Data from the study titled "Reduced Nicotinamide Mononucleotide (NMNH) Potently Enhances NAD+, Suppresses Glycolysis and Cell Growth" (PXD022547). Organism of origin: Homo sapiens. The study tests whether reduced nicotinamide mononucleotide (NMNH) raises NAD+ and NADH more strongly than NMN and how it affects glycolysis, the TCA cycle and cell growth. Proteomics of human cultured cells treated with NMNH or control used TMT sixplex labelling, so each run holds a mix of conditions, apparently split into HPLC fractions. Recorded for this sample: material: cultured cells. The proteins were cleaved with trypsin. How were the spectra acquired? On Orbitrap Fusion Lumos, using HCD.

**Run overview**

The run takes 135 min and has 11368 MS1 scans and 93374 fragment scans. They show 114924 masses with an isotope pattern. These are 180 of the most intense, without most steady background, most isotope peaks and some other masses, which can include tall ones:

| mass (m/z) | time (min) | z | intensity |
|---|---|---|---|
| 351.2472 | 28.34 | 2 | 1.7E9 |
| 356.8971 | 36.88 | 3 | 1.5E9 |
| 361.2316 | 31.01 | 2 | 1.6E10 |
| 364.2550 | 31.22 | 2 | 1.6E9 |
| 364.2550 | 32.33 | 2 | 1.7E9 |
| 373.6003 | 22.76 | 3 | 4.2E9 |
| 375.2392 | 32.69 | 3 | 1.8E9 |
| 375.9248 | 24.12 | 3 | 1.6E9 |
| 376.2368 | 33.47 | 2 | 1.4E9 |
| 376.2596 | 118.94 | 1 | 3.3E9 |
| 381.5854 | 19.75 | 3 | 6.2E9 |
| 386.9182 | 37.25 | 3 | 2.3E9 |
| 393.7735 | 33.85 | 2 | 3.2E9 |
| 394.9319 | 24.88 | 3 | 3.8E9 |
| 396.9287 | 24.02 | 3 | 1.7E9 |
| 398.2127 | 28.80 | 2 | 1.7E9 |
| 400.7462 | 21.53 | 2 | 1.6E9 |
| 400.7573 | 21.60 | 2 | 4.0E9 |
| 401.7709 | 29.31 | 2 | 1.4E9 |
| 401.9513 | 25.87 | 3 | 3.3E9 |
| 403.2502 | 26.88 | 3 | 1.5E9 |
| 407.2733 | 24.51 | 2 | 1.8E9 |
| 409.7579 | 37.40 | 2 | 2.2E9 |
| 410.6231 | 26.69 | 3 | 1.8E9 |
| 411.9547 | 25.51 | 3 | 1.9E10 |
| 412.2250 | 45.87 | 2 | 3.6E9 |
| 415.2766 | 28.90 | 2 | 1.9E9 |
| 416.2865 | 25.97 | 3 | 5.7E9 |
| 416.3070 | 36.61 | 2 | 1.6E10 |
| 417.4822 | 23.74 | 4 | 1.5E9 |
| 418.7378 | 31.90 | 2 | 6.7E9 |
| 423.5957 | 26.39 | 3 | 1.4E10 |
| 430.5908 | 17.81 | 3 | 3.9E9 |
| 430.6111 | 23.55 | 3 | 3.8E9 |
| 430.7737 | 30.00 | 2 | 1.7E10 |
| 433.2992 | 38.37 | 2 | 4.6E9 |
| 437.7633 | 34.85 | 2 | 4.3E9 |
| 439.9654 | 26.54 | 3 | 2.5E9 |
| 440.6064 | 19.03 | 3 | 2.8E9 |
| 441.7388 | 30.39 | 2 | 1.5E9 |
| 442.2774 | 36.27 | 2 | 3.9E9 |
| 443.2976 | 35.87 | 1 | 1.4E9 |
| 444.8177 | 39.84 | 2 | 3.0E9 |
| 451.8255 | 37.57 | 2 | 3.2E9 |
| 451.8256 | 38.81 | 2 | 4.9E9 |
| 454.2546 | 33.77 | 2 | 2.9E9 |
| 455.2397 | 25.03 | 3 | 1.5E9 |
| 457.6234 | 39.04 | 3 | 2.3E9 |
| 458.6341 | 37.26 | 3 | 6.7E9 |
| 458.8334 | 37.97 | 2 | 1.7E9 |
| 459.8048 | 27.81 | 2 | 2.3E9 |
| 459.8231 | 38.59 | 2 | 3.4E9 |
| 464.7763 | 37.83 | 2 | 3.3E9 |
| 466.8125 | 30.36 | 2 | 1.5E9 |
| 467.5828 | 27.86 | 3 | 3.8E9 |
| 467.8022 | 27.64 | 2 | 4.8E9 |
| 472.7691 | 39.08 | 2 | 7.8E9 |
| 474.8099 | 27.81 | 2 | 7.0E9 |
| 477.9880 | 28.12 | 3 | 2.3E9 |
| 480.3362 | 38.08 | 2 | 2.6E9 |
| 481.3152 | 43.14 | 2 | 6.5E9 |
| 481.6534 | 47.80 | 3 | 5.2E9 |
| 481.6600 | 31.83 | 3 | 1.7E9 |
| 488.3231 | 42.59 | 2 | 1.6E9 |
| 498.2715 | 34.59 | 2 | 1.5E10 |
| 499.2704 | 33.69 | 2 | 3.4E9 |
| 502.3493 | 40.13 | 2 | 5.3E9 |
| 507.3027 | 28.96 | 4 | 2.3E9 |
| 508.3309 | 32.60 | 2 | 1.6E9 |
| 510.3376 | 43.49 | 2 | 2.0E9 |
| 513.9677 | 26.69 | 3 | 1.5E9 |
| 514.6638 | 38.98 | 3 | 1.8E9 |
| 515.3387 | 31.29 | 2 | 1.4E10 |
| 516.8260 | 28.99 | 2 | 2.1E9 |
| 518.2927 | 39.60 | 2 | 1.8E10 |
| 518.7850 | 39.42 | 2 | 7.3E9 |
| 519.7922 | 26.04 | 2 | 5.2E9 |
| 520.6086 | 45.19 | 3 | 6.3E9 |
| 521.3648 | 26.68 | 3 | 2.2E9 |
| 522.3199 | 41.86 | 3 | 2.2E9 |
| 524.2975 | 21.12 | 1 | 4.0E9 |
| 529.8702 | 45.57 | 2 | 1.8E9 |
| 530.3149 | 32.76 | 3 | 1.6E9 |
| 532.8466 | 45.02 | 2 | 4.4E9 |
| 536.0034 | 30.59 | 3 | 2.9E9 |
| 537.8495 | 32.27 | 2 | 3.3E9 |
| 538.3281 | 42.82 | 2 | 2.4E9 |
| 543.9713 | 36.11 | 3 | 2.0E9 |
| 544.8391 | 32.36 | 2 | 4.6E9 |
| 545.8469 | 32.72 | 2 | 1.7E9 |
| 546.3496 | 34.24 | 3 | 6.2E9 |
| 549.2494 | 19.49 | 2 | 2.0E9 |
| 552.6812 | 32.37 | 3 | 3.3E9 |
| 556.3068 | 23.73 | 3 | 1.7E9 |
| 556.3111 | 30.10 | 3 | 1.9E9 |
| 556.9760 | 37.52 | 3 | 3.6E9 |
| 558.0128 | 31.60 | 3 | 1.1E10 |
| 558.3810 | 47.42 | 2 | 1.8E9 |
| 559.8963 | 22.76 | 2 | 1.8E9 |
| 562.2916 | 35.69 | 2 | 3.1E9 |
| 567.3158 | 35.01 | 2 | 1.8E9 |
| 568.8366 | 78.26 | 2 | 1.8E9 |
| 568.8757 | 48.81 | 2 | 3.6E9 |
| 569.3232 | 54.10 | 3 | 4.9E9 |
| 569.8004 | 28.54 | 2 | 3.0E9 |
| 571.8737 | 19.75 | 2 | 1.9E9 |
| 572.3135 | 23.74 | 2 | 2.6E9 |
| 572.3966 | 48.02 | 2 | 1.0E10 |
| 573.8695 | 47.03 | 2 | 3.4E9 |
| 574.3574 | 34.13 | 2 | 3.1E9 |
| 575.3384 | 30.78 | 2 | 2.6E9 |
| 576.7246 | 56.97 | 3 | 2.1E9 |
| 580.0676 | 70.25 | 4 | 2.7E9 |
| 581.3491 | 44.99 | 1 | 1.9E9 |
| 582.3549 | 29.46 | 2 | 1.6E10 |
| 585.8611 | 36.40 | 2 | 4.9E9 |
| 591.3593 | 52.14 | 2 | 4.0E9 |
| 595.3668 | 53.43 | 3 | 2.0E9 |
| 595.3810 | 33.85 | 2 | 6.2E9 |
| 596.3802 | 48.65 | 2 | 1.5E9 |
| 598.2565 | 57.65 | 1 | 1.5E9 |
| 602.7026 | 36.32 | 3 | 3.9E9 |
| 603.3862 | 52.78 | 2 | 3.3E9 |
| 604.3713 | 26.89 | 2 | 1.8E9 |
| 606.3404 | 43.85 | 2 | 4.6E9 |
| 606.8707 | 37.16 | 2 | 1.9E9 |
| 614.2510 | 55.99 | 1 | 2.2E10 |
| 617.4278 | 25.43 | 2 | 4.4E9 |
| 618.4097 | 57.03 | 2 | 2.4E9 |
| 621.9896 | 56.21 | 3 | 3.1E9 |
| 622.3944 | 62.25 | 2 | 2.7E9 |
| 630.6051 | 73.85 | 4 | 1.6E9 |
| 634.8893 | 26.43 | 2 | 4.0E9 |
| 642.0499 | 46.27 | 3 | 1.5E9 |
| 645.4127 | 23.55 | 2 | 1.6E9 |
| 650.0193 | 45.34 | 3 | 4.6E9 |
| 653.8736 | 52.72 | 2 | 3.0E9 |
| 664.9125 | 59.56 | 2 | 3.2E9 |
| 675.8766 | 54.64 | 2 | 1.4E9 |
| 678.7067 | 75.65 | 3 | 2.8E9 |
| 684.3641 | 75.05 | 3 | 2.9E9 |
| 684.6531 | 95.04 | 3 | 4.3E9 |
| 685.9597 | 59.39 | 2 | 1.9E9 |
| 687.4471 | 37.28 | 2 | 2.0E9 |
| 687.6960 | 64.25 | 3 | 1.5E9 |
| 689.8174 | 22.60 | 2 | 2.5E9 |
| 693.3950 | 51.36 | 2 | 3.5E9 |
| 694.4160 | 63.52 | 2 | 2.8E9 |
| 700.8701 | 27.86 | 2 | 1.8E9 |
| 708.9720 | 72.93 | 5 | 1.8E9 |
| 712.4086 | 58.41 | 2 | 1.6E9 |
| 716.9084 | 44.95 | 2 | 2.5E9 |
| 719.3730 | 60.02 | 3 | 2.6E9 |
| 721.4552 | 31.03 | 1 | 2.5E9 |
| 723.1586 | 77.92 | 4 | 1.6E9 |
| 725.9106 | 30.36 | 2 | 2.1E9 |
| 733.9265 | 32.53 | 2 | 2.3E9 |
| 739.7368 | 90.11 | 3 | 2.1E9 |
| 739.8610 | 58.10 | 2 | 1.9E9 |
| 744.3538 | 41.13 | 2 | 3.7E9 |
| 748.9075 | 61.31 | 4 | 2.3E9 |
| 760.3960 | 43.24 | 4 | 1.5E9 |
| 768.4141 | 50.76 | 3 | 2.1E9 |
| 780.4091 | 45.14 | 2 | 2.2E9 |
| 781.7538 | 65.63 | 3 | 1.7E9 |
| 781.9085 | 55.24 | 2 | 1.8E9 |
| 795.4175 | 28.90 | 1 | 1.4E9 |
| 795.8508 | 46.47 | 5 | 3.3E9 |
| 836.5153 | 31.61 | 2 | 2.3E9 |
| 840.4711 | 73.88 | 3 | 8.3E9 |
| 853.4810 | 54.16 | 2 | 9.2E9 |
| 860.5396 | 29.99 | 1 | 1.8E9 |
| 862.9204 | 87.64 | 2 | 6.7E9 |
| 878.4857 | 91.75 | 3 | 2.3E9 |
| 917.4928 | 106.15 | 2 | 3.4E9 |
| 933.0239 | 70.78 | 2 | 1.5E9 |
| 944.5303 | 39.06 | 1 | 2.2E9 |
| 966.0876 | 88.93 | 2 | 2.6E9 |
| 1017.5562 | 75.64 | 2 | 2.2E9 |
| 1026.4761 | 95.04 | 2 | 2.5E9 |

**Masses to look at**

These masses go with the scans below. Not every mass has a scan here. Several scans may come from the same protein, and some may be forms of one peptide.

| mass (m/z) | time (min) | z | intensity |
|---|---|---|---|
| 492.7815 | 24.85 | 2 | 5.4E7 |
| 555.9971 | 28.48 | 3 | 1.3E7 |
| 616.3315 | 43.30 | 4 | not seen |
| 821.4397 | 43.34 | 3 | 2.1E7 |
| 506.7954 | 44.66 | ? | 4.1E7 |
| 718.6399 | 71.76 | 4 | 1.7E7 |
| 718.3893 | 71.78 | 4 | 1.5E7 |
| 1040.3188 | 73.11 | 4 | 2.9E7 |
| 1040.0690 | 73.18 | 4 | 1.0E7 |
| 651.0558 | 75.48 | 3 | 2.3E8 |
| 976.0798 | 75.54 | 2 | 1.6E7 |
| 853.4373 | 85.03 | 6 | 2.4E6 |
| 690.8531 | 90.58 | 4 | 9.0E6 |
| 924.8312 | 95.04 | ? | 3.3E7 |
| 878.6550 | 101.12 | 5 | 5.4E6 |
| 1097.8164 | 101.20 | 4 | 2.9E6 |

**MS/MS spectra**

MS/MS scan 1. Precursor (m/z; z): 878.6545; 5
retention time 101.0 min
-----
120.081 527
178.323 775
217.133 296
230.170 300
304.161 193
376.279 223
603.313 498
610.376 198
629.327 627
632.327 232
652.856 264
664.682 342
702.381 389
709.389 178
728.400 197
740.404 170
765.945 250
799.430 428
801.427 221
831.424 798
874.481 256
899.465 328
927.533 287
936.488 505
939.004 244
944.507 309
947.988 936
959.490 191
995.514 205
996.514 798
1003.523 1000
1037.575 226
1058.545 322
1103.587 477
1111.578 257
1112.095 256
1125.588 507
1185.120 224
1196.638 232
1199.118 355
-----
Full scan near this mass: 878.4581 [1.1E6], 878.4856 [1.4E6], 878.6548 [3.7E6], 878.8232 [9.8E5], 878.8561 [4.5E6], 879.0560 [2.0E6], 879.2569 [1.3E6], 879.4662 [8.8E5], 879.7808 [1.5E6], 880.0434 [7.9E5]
Peak annotations: 1003.523 is b13++, 947.988 is y16++, 831.424 is b5, 996.514 is y17++, 629.327 is y5, 120.081 is imm F, 1125.588 is b15++, 936.488 is y8, 603.313 is b3, 799.430 is y7, 702.381 is b4, 1199.118 is b16++, 664.682 is y17+++, 899.465 is y15++, 1058.545 is b7, 944.507 is b6, 230.170 is whole tag, 874.481 is b11++, 939.004 is b12++, 1196.638 is y10, 632.327 is y16+++, 728.400 is y6, 304.161 is y2
Hits:
1. [TMT6plex]-NC[Carbamidomethyl]VVELNFGQK[TMT6plex]EEPFFPPPEEFVFIHAVPVEER as its M+1 isotope (confidence 99%)
Protein: Heterogeneous nuclear ribonucleoprotein U-like protein 2 (HNRNPUL2, Q1KMD3)

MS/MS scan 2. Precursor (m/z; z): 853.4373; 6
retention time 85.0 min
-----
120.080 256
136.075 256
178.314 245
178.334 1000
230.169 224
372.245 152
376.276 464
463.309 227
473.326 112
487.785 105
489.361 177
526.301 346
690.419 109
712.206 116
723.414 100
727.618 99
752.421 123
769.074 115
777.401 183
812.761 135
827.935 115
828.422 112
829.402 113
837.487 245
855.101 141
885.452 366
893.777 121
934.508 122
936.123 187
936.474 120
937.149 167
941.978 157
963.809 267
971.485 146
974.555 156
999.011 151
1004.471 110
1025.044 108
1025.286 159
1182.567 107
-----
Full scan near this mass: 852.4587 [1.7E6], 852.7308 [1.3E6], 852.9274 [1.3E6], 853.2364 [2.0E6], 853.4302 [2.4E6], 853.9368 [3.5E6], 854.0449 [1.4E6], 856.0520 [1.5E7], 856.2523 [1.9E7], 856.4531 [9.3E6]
Peak annotations: 376.276 is y1, 885.452 is y13++, 526.301 is b5++, 120.080 is imm F, 136.075 is imm Y, 837.487 is y5, 463.309 is y2, 230.169 is whole tag, 936.123 is b18+++, 777.401 is y11++, 941.978 is y14++, 974.555 is y6, 372.245 is b3-H3PO4++, 999.011 is y15++, 855.101 is b16+++, 827.935 is y12++, 769.074 is b14+++, 487.785 is y6++
Hits:
1. [TMT6plex]-SK[TMT6plex]S[Phospho]PLPPEEEAK[TMT6plex]DEEEDQTLVNLDTYTSDLHFQVSK[TMT6plex] (confidence 80%)
2. [TMT6plex]-S[Phospho]K[TMT6plex]SPLPPEEEAK[TMT6plex]DEEEDQTLVNLDTYTSDLHFQVSK[TMT6plex] (confidence 10%)
Positional isomers that this scan does not fully resolve.
Protein: Heterogeneous nuclear ribonucleoprotein U-like protein 2 (HNRNPUL2, Q1KMD3)

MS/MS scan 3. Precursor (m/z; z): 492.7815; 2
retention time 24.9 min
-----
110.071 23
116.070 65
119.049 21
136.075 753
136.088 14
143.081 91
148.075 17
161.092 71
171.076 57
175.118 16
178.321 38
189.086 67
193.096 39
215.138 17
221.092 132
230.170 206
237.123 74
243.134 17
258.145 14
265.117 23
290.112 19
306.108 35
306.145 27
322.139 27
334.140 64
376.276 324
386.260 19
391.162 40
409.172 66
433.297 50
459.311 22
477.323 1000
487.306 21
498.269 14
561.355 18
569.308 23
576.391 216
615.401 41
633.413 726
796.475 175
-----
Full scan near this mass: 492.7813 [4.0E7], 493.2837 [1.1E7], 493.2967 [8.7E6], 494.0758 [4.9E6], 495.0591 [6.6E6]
Peak annotations: 477.323 is y2, 136.075 is imm Y, 633.413 is y4, 376.276 is y1, 576.391 is y3, 230.170 is whole tag, 796.475 is y5, 221.092 is internal-YG, 237.123 is internal-TY-CO, 161.092 is a2, 189.086 is b2, 409.172 is b4, 334.140 is b3-H2O, 171.076 is b2-H2O, 615.401 is y4-H2O, 391.162 is b4-H2O, 193.096 is internal-YG-CO, 322.139 is internal-TYG, 265.117 is internal-TY, 459.311 is y2-H2O, 258.145 is internal-GVT
Hits:
1. STYGVTK[TMT6plex] (confidence 99%)
Protein: Heterogeneous nuclear ribonucleoprotein U-like protein 2 (HNRNPUL2, Q1KMD3)

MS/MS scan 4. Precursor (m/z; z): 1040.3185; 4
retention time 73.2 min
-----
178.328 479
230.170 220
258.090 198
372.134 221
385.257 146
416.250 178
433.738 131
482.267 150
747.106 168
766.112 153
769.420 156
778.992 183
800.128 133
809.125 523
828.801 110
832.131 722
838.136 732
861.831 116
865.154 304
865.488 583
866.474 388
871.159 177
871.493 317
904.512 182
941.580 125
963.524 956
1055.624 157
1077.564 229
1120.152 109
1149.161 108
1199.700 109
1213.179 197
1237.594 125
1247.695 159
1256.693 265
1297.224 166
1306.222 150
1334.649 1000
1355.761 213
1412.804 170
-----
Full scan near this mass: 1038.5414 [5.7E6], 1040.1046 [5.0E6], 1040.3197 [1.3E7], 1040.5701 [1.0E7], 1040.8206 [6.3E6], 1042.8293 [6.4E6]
Peak annotations: 1334.649 is y12, 963.524 is y9, 838.136 is b16+++, 809.125 is b15+++, 866.474 is y8, 871.493 is b17+++ 13C, 1256.693 is b16++, 1077.564 is y10, 372.134 is internal-PC[Carbamidomethyl]N, 230.170 is whole tag, 1355.761 is b18++, 258.090 is internal-PC[Carbamidomethyl], 1213.179 is b15++, 778.992 is b7++, 416.250 is b1, 871.159 is b17+++, 747.106 is b13+++, 1297.224 is b17-H2O++, 1247.695 is b16-H2O++, 1055.624 is b12++, 769.420 is y7, 766.112 is b14+++, 482.267 is y9++, 1306.222 is b17++, 385.257 is y3, 433.738 is y8++, 941.580 is b10++, 1237.594 is y11, 1199.700 is b6, 1120.152 is b13++
Hits:
1. [TMT6plex]-WPK[TMT6plex]ETVK[TMT6plex]PVEVEEGESVVLPC[Carbamidomethyl]NPPPSAEPLR as its M+1 isotope (confidence 99%)
Protein: Neural cell adhesion molecule L1 (L1CAM, P32004)

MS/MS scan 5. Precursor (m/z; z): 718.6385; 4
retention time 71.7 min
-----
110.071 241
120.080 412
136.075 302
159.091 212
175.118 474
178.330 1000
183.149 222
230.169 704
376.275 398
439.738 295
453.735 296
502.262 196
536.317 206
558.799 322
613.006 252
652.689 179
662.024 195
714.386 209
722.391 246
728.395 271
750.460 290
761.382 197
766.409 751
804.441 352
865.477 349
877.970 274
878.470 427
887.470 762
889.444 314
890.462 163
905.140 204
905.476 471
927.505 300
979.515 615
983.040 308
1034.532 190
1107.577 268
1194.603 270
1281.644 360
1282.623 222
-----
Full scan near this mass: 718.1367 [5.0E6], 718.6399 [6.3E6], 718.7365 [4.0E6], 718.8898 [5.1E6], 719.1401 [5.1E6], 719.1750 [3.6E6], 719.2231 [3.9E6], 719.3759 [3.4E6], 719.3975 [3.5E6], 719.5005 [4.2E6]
Peak annotations: 887.470 is y8, 230.169 is whole tag, 175.118 is y1, 878.470 is y13++ 13C, 120.080 is imm F, 804.441 is y12++, 558.799 is b8++, 889.444 is b6-NH3, 983.040 is y15++, 136.075 is imm Y, 453.735 is b6++, 877.970 is y13++, 613.006 is b12+++, 159.091 is imm W, 761.382 is b5-NH3, 502.262 is b7++, 662.024 is b13+++, 1034.532 is y9
Hits:
1. [TMT6plex]-DRYGGQPLFSEK[TMT6plex]FPTLWSGAR as its M+1 isotope (confidence 85%)
2. something unlisted (confidence 15%)
Protein: Heterogeneous nuclear ribonucleoprotein U-like protein 2 (HNRNPUL2, Q1KMD3)

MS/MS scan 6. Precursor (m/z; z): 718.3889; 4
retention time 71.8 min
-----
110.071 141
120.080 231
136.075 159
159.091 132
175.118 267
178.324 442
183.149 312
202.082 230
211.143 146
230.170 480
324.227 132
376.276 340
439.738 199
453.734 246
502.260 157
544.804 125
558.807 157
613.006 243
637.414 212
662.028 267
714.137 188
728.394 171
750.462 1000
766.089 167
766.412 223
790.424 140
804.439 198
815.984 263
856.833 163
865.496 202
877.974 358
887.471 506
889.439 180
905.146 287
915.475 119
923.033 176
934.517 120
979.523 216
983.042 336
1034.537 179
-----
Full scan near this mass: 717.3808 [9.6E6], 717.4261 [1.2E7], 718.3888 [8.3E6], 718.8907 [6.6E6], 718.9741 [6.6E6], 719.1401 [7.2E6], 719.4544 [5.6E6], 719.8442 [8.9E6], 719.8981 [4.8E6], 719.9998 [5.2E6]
Peak annotations: 887.471 is y8, 230.170 is whole tag, 877.974 is y13++, 983.042 is y15++, 183.149 is internal-PL-CO, 662.028 is b13+++, 175.118 is y1, 453.734 is b6++, 613.006 is b12+++, 120.080 is imm F, 804.439 is y12++, 714.137 is p-NH3++++, 889.439 is b6-NH3, 1034.537 is y9, 136.075 is imm Y, 502.260 is b7++, 558.807 is b8++, 211.143 is internal-PL, 790.424 is y7, 159.091 is imm W, 934.517 is y14++
Hits:
1. [TMT6plex]-DRYGGQPLFSEK[TMT6plex]FPTLWSGAR (confidence 90%)
Protein: Heterogeneous nuclear ribonucleoprotein U-like protein 2 (HNRNPUL2, Q1KMD3)

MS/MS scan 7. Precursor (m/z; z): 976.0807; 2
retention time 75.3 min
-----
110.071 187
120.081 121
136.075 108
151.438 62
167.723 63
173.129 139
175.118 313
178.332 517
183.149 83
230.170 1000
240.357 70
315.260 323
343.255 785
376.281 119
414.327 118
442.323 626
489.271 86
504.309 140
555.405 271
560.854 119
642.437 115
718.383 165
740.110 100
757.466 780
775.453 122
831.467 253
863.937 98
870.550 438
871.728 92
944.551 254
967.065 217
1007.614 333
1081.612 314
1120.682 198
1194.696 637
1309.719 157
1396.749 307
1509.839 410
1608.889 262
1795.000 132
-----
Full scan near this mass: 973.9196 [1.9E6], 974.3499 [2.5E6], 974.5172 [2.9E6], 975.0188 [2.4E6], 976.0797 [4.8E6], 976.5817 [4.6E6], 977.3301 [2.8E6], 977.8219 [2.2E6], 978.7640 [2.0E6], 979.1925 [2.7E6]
Peak annotations: 230.170 is whole tag, 343.255 is b1, 757.466 is b5, 1194.696 is y10, 442.323 is b2, 870.550 is b6, 1509.839 is y13, 1007.614 is b7, 315.260 is a1, 1081.612 is y9, 175.118 is y1, 1396.749 is y12, 555.405 is b3, 1608.889 is y14, 944.551 is y8, 831.467 is y7, 967.065 is p-H2O++, 1120.682 is b8, 110.071 is imm H, 718.383 is y6, 1309.719 is y11, 504.309 is b7++, 775.453 is b12++, 560.854 is b8++, 414.327 is a2, 642.437 is b4, 489.271 is y4
Hits:
1. [TMT6plex]-LVLSDLHLLTQSQVR (confidence 99%)
Protein: Neural cell adhesion molecule L1 (L1CAM, P32004)

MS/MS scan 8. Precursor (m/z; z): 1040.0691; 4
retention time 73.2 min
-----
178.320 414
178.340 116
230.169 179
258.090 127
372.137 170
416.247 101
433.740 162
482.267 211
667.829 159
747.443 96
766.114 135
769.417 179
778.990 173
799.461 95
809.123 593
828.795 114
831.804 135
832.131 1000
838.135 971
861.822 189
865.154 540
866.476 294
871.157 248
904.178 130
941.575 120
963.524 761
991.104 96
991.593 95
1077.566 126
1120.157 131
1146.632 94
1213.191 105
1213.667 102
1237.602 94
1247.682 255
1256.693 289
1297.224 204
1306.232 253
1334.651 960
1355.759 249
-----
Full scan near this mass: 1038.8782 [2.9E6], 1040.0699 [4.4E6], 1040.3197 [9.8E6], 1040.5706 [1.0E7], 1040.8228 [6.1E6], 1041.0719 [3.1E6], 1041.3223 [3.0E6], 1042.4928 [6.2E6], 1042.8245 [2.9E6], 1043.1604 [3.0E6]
Peak annotations: 838.135 is b16+++, 1334.651 is y12, 963.524 is y9, 809.123 is b15+++, 866.476 is y8, 1256.693 is b16++, 1247.682 is b16-H2O++, 1306.232 is b17++, 1355.759 is b18++, 871.157 is b17+++, 482.267 is y9++, 1297.224 is b17-H2O++, 769.417 is y7, 230.169 is whole tag, 778.990 is b7++, 433.740 is y8++, 667.829 is y12++, 766.114 is b14+++, 1120.157 is b13++, 904.178 is b18+++, 258.090 is internal-PC[Carbamidomethyl], 1077.566 is y10, 941.575 is b10++, 1213.191 is b15++, 416.247 is b1, 991.104 is b11++, 1237.602 is y11
Hits:
1. [TMT6plex]-WPK[TMT6plex]ETVK[TMT6plex]PVEVEEGESVVLPC[Carbamidomethyl]NPPPSAEPLR (confidence 99%)
Protein: Neural cell adhesion molecule L1 (L1CAM, P32004)

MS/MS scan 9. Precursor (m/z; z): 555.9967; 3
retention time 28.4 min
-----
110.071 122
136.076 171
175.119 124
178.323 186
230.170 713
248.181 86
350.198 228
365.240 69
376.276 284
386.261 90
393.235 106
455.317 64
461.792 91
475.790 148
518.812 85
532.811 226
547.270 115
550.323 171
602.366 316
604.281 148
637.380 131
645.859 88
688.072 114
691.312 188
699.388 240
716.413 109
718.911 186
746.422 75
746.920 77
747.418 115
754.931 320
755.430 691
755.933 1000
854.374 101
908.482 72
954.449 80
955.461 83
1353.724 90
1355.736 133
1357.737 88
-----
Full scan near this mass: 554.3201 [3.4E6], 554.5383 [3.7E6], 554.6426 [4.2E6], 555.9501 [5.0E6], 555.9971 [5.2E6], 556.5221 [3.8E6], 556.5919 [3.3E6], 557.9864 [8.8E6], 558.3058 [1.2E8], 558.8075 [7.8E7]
Peak annotations: 230.170 is whole tag, 602.366 is y3, 376.276 is y1, 699.388 is y4-NH3, 350.198 is y4-NH3++, 532.811 is b5++, 550.323 is p-NH3+++, 136.076 is imm Y, 475.790 is b4++, 637.380 is y7++, 716.413 is y4, 393.235 is b1, 645.859 is b7++, 365.240 is a1
Hits:
1. [TMT6plex]-YAK[TMT6plex]ENPEK[TMT6plex] (confidence 98%)
Protein: Heterogeneous nuclear ribonucleoprotein U-like protein 2 (HNRNPUL2, Q1KMD3)

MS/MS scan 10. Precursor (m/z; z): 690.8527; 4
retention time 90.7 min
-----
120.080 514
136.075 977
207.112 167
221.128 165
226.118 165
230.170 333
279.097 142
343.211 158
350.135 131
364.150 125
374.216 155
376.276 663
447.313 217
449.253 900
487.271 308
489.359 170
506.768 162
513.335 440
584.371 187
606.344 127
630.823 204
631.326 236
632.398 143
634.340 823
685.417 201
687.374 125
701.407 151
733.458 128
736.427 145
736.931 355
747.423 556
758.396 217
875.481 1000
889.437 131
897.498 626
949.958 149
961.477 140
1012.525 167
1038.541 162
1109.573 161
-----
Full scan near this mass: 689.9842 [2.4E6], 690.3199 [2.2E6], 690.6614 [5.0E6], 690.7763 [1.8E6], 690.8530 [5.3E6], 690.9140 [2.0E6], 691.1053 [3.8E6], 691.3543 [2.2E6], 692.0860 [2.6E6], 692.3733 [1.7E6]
Peak annotations: 875.481 is b5, 136.075 is imm Y, 449.253 is y6++, 634.340 is b3, 376.276 is y1, 897.498 is y6, 747.423 is b4, 120.080 is imm F, 513.335 is y2, 230.170 is whole tag, 487.271 is b2, 631.326 is y9++ 13C, 630.823 is y9++, 685.417 is y4, 584.371 is y3, 1012.525 is y7, 1038.541 is b6, 506.768 is y7++, 1109.573 is b7, 343.211 is y4++, 279.097 is internal-YD, 350.135 is internal-AYD, 606.344 is a3, 364.150 is internal-TFD
Hits:
1. [TMT6plex]-EQFLQYAYDITFDPDTAHK[TMT6plex] (confidence 99%)
Protein: Tripartite motif-containing protein 16 (TRIM16, O95361)

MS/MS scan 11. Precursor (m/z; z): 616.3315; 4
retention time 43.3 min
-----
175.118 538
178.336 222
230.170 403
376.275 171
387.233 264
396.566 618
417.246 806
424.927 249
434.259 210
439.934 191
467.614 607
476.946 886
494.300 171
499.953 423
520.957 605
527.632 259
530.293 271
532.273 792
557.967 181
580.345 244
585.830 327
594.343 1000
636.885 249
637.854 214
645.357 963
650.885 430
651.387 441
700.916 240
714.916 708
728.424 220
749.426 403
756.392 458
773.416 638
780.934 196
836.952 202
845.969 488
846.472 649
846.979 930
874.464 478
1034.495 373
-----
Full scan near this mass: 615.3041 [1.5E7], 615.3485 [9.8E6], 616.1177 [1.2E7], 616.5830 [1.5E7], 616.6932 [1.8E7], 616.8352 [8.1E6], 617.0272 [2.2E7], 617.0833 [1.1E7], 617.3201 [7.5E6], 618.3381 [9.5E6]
Peak annotations: 594.343 is b6++, 645.357 is y5, 476.946 is b8+++, 417.246 is y3, 532.273 is y4, 714.916 is b8++, 773.416 is y6, 396.566 is b6+++, 175.118 is y1, 874.464 is y7, 756.392 is y6-NH3, 651.387 is b7++ 13C, 650.885 is b7++, 230.170 is whole tag, 1034.495 is y8, 585.830 is b6-NH3++, 530.293 is b9+++, 434.259 is b7+++, 494.300 is b4++
Hits:
1. [TMT6plex]-RDK[TMT6plex]EAELQC[Carbamidomethyl]TQLDLER (confidence 99%)
Protein: Tripartite motif-containing protein 16 (TRIM16, O95361)

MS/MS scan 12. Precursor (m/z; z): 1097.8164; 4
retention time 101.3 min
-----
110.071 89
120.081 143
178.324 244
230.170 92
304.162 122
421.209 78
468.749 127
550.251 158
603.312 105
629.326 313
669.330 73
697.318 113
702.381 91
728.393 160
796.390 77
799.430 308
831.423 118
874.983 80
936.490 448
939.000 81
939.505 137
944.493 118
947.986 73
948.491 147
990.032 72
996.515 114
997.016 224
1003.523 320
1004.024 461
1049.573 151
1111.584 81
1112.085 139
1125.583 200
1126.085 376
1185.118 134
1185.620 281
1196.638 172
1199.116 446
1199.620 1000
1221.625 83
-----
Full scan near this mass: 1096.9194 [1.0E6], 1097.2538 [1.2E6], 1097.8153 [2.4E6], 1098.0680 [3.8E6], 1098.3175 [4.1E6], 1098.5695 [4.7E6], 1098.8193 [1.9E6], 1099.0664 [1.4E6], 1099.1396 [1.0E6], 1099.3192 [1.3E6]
Peak annotations: 1199.620 is b16++ 13C, 1004.024 is b13++ 13C, 936.490 is y8, 1199.116 is b16++, 1126.085 is b15++ 13C, 1003.523 is b13++, 629.326 is y5, 799.430 is y7, 997.016 is y17++ 13C, 1125.583 is b15++, 1196.638 is y10, 728.393 is y6, 550.251 is internal-PPPEE, 1049.573 is y9, 948.491 is y16++ 13C, 120.081 is imm F, 939.505 is b12++ 13C, 468.749 is y8++, 304.162 is y2, 831.423 is b5, 996.515 is y17++, 697.318 is internal-PPPEEF, 603.312 is b3, 230.170 is whole tag, 702.381 is b4, 110.071 is imm H, 939.000 is b12++, 421.209 is internal-PPPE, 947.986 is y16++
Hits:
1. [TMT6plex]-NC[Carbamidomethyl]VVELNFGQK[TMT6plex]EEPFFPPPEEFVFIHAVPVEER (confidence 99%)
Protein: Heterogeneous nuclear ribonucleoprotein U-like protein 2 (HNRNPUL2, Q1KMD3)

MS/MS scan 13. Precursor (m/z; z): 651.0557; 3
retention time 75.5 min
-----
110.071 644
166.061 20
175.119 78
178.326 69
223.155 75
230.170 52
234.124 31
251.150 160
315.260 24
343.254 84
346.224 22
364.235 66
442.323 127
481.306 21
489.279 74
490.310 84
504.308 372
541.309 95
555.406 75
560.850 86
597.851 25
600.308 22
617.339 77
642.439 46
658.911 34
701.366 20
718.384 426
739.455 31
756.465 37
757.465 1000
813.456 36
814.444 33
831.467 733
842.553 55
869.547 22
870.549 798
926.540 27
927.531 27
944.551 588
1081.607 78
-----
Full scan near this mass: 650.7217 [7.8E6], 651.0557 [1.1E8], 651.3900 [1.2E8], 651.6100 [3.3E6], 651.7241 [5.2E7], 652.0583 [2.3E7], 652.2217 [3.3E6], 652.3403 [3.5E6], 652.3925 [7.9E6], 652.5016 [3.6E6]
The same neutral mass as scan 7, in a different charge state and at about the same time. The peaks in common include scan 7's b7++, b8++, y1, y4, y6, y7, y8 and y9.
Peak annotations: 757.465 is b5, 870.549 is b6, 831.467 is y7, 110.071 is imm H, 944.551 is y8, 718.384 is y6, 504.308 is b7++, 251.150 is internal-LH, 442.323 is b2, 541.309 is y9++, 560.850 is b8++, 343.254 is b1, 175.119 is y1, 1081.607 is y9, 617.339 is y5, 555.406 is b3, 223.155 is internal-LH-CO, 489.279 is y4, 364.235 is internal-LHL, 842.553 is a6, 230.170 is whole tag, 642.439 is b4, 813.456 is y7-H2O, 658.911 is b10-H2O++, 814.444 is y7-NH3, 739.455 is b5-H2O, 927.531 is y8-NH3, 926.540 is y8-H2O, 597.851 is y10++, 315.260 is a1, 600.308 is y5-NH3
Hits:
1. [TMT6plex]-LVLSDLHLLTQSQVR (confidence 99%)
Protein: Neural cell adhesion molecule L1 (L1CAM, P32004)

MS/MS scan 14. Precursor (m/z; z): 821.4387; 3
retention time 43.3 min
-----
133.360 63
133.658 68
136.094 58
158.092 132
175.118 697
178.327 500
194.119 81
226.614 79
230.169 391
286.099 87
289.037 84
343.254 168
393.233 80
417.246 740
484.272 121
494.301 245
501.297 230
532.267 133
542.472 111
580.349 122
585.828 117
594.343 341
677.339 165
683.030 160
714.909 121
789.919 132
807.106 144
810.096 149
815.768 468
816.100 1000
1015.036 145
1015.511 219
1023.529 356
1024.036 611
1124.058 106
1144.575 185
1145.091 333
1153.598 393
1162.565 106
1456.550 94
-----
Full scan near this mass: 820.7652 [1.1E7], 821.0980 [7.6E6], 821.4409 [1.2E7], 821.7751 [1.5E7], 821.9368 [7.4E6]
The same neutral mass as scan 11, at another charge and at about the same time. Shared peaks include scan 11's b4++, b6++, b8++, y1, y3 and y4.
Peak annotations: 816.100 is p-NH3+++ 13C, 417.246 is y3, 175.118 is y1, 1024.036 is b13++ 13C, 815.768 is p-NH3+++, 230.169 is whole tag, 1023.529 is b13++, 594.343 is b6++, 494.301 is b4++, 501.297 is b2, 1015.036 is b13-NH3++, 532.267 is y4, 158.092 is y1-NH3, 714.909 is b8++, 484.272 is b2-NH3, 585.828 is b6-NH3++, 1162.565 is y9
Hits:
1. [TMT6plex]-RDK[TMT6plex]EAELQC[Carbamidomethyl]TQLDLER (confidence 99%)
Protein: Tripartite motif-containing protein 16 (TRIM16, O95361)

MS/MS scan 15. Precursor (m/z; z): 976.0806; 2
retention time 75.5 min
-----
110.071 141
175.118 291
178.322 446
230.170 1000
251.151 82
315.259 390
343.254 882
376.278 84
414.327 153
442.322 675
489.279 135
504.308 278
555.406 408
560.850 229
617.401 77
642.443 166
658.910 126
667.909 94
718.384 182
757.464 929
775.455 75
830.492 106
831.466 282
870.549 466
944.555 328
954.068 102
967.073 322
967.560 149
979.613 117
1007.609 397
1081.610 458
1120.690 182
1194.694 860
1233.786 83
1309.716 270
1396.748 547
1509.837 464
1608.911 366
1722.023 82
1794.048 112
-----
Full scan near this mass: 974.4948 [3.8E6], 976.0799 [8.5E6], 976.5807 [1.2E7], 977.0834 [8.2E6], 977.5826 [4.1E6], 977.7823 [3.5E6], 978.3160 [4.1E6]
Same precursor as scan 7 and at about the same time. The peaks in common include that scan's y7, y8, y9, y10, y11, y12, y13 and y14.
Peak annotations: 230.170 is whole tag, 757.464 is b5, 343.254 is b1, 1194.694 is y10, 442.322 is b2, 1396.748 is y12, 870.549 is b6, 1509.837 is y13, 1081.610 is y9, 555.406 is b3, 1007.609 is b7, 315.259 is a1, 1608.911 is y14, 944.555 is y8, 967.073 is p-H2O++, 175.118 is y1, 831.466 is y7, 504.308 is b7++, 1309.716 is y11, 560.850 is b8++, 1120.690 is b8, 718.384 is y6, 642.443 is b4, 414.327 is a2, 967.560 is p-NH3++, 110.071 is imm H, 489.279 is y4, 658.910 is b10-H2O++, 979.613 is a7, 830.492 is b13-H2O++, 667.909 is b10++, 1233.786 is b9, 251.151 is internal-LH, 775.455 is b12++
Hits:
1. [TMT6plex]-LVLSDLHLLTQSQVR (confidence 99%)
Protein: Neural cell adhesion molecule L1 (L1CAM, P32004)

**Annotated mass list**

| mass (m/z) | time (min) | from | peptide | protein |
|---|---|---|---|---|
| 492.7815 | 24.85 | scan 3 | STYGVTK[TMT6plex] | HNRNPUL2 |
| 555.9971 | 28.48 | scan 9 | [TMT6plex]-YAK[TMT6plex]ENPEK[TMT6plex] | HNRNPUL2 |
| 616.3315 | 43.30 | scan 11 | [TMT6plex]-RDK[TMT6plex]EAELQC[Carbamidomethyl]TQLDLER | TRIM16 |
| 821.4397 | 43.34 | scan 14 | [TMT6plex]-RDK[TMT6plex]EAELQC[Carbamidomethyl]TQLDLER | TRIM16 |
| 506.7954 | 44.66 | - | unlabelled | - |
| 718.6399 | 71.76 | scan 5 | [TMT6plex]-DRYGGQPLFSEK[TMT6plex]FPTLWSGAR as its M+1 isotope | HNRNPUL2 |
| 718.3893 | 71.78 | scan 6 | [TMT6plex]-DRYGGQPLFSEK[TMT6plex]FPTLWSGAR | HNRNPUL2 |
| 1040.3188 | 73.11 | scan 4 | [TMT6plex]-WPK[TMT6plex]ETVK[TMT6plex]PVEVEEGESVVLPC[Carbamidomethyl]NPPPSAEPLR as its M+1 isotope | L1CAM |
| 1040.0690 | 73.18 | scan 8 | [TMT6plex]-WPK[TMT6plex]ETVK[TMT6plex]PVEVEEGESVVLPC[Carbamidomethyl]NPPPSAEPLR | L1CAM |
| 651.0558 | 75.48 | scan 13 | [TMT6plex]-LVLSDLHLLTQSQVR | L1CAM |
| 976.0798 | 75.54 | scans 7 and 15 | [TMT6plex]-LVLSDLHLLTQSQVR | L1CAM |
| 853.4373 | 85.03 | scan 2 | [TMT6plex]-SK[TMT6plex]S[Phospho]PLPPEEEAK[TMT6plex]DEEEDQTLVNLDTYTSDLHFQVSK[TMT6plex] (site uncertain) | HNRNPUL2 |
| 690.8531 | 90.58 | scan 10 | [TMT6plex]-EQFLQYAYDITFDPDTAHK[TMT6plex] | TRIM16 |
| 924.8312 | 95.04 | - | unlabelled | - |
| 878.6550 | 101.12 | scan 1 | [TMT6plex]-NC[Carbamidomethyl]VVELNFGQK[TMT6plex]EEPFFPPPEEFVFIHAVPVEER as its M+1 isotope | HNRNPUL2 |
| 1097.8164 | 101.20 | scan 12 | [TMT6plex]-NC[Carbamidomethyl]VVELNFGQK[TMT6plex]EEPFFPPPEEFVFIHAVPVEER | HNRNPUL2 |

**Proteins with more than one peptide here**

- Scans 1, 2, 3, 5, 6, 9 and 12: 5 peptides of Heterogeneous nuclear ribonucleoprotein U-like protein 2 (HNRNPUL2, Q1KMD3). These scans cover residues 226-289, 407-439 and 472-479 of its 747 residues.
- Scans 4, 7, 8, 13 and 15: 2 peptides of Neural cell adhesion molecule L1 (L1CAM, P32004). These scans cover residues 138-168 and 618-632 of its 1257 residues.
- Scans 10, 11 and 14: 2 peptides of Tripartite motif-containing protein 16 (TRIM16, O95361). These scans cover residues 170-185 and 366-384 of its 564 residues.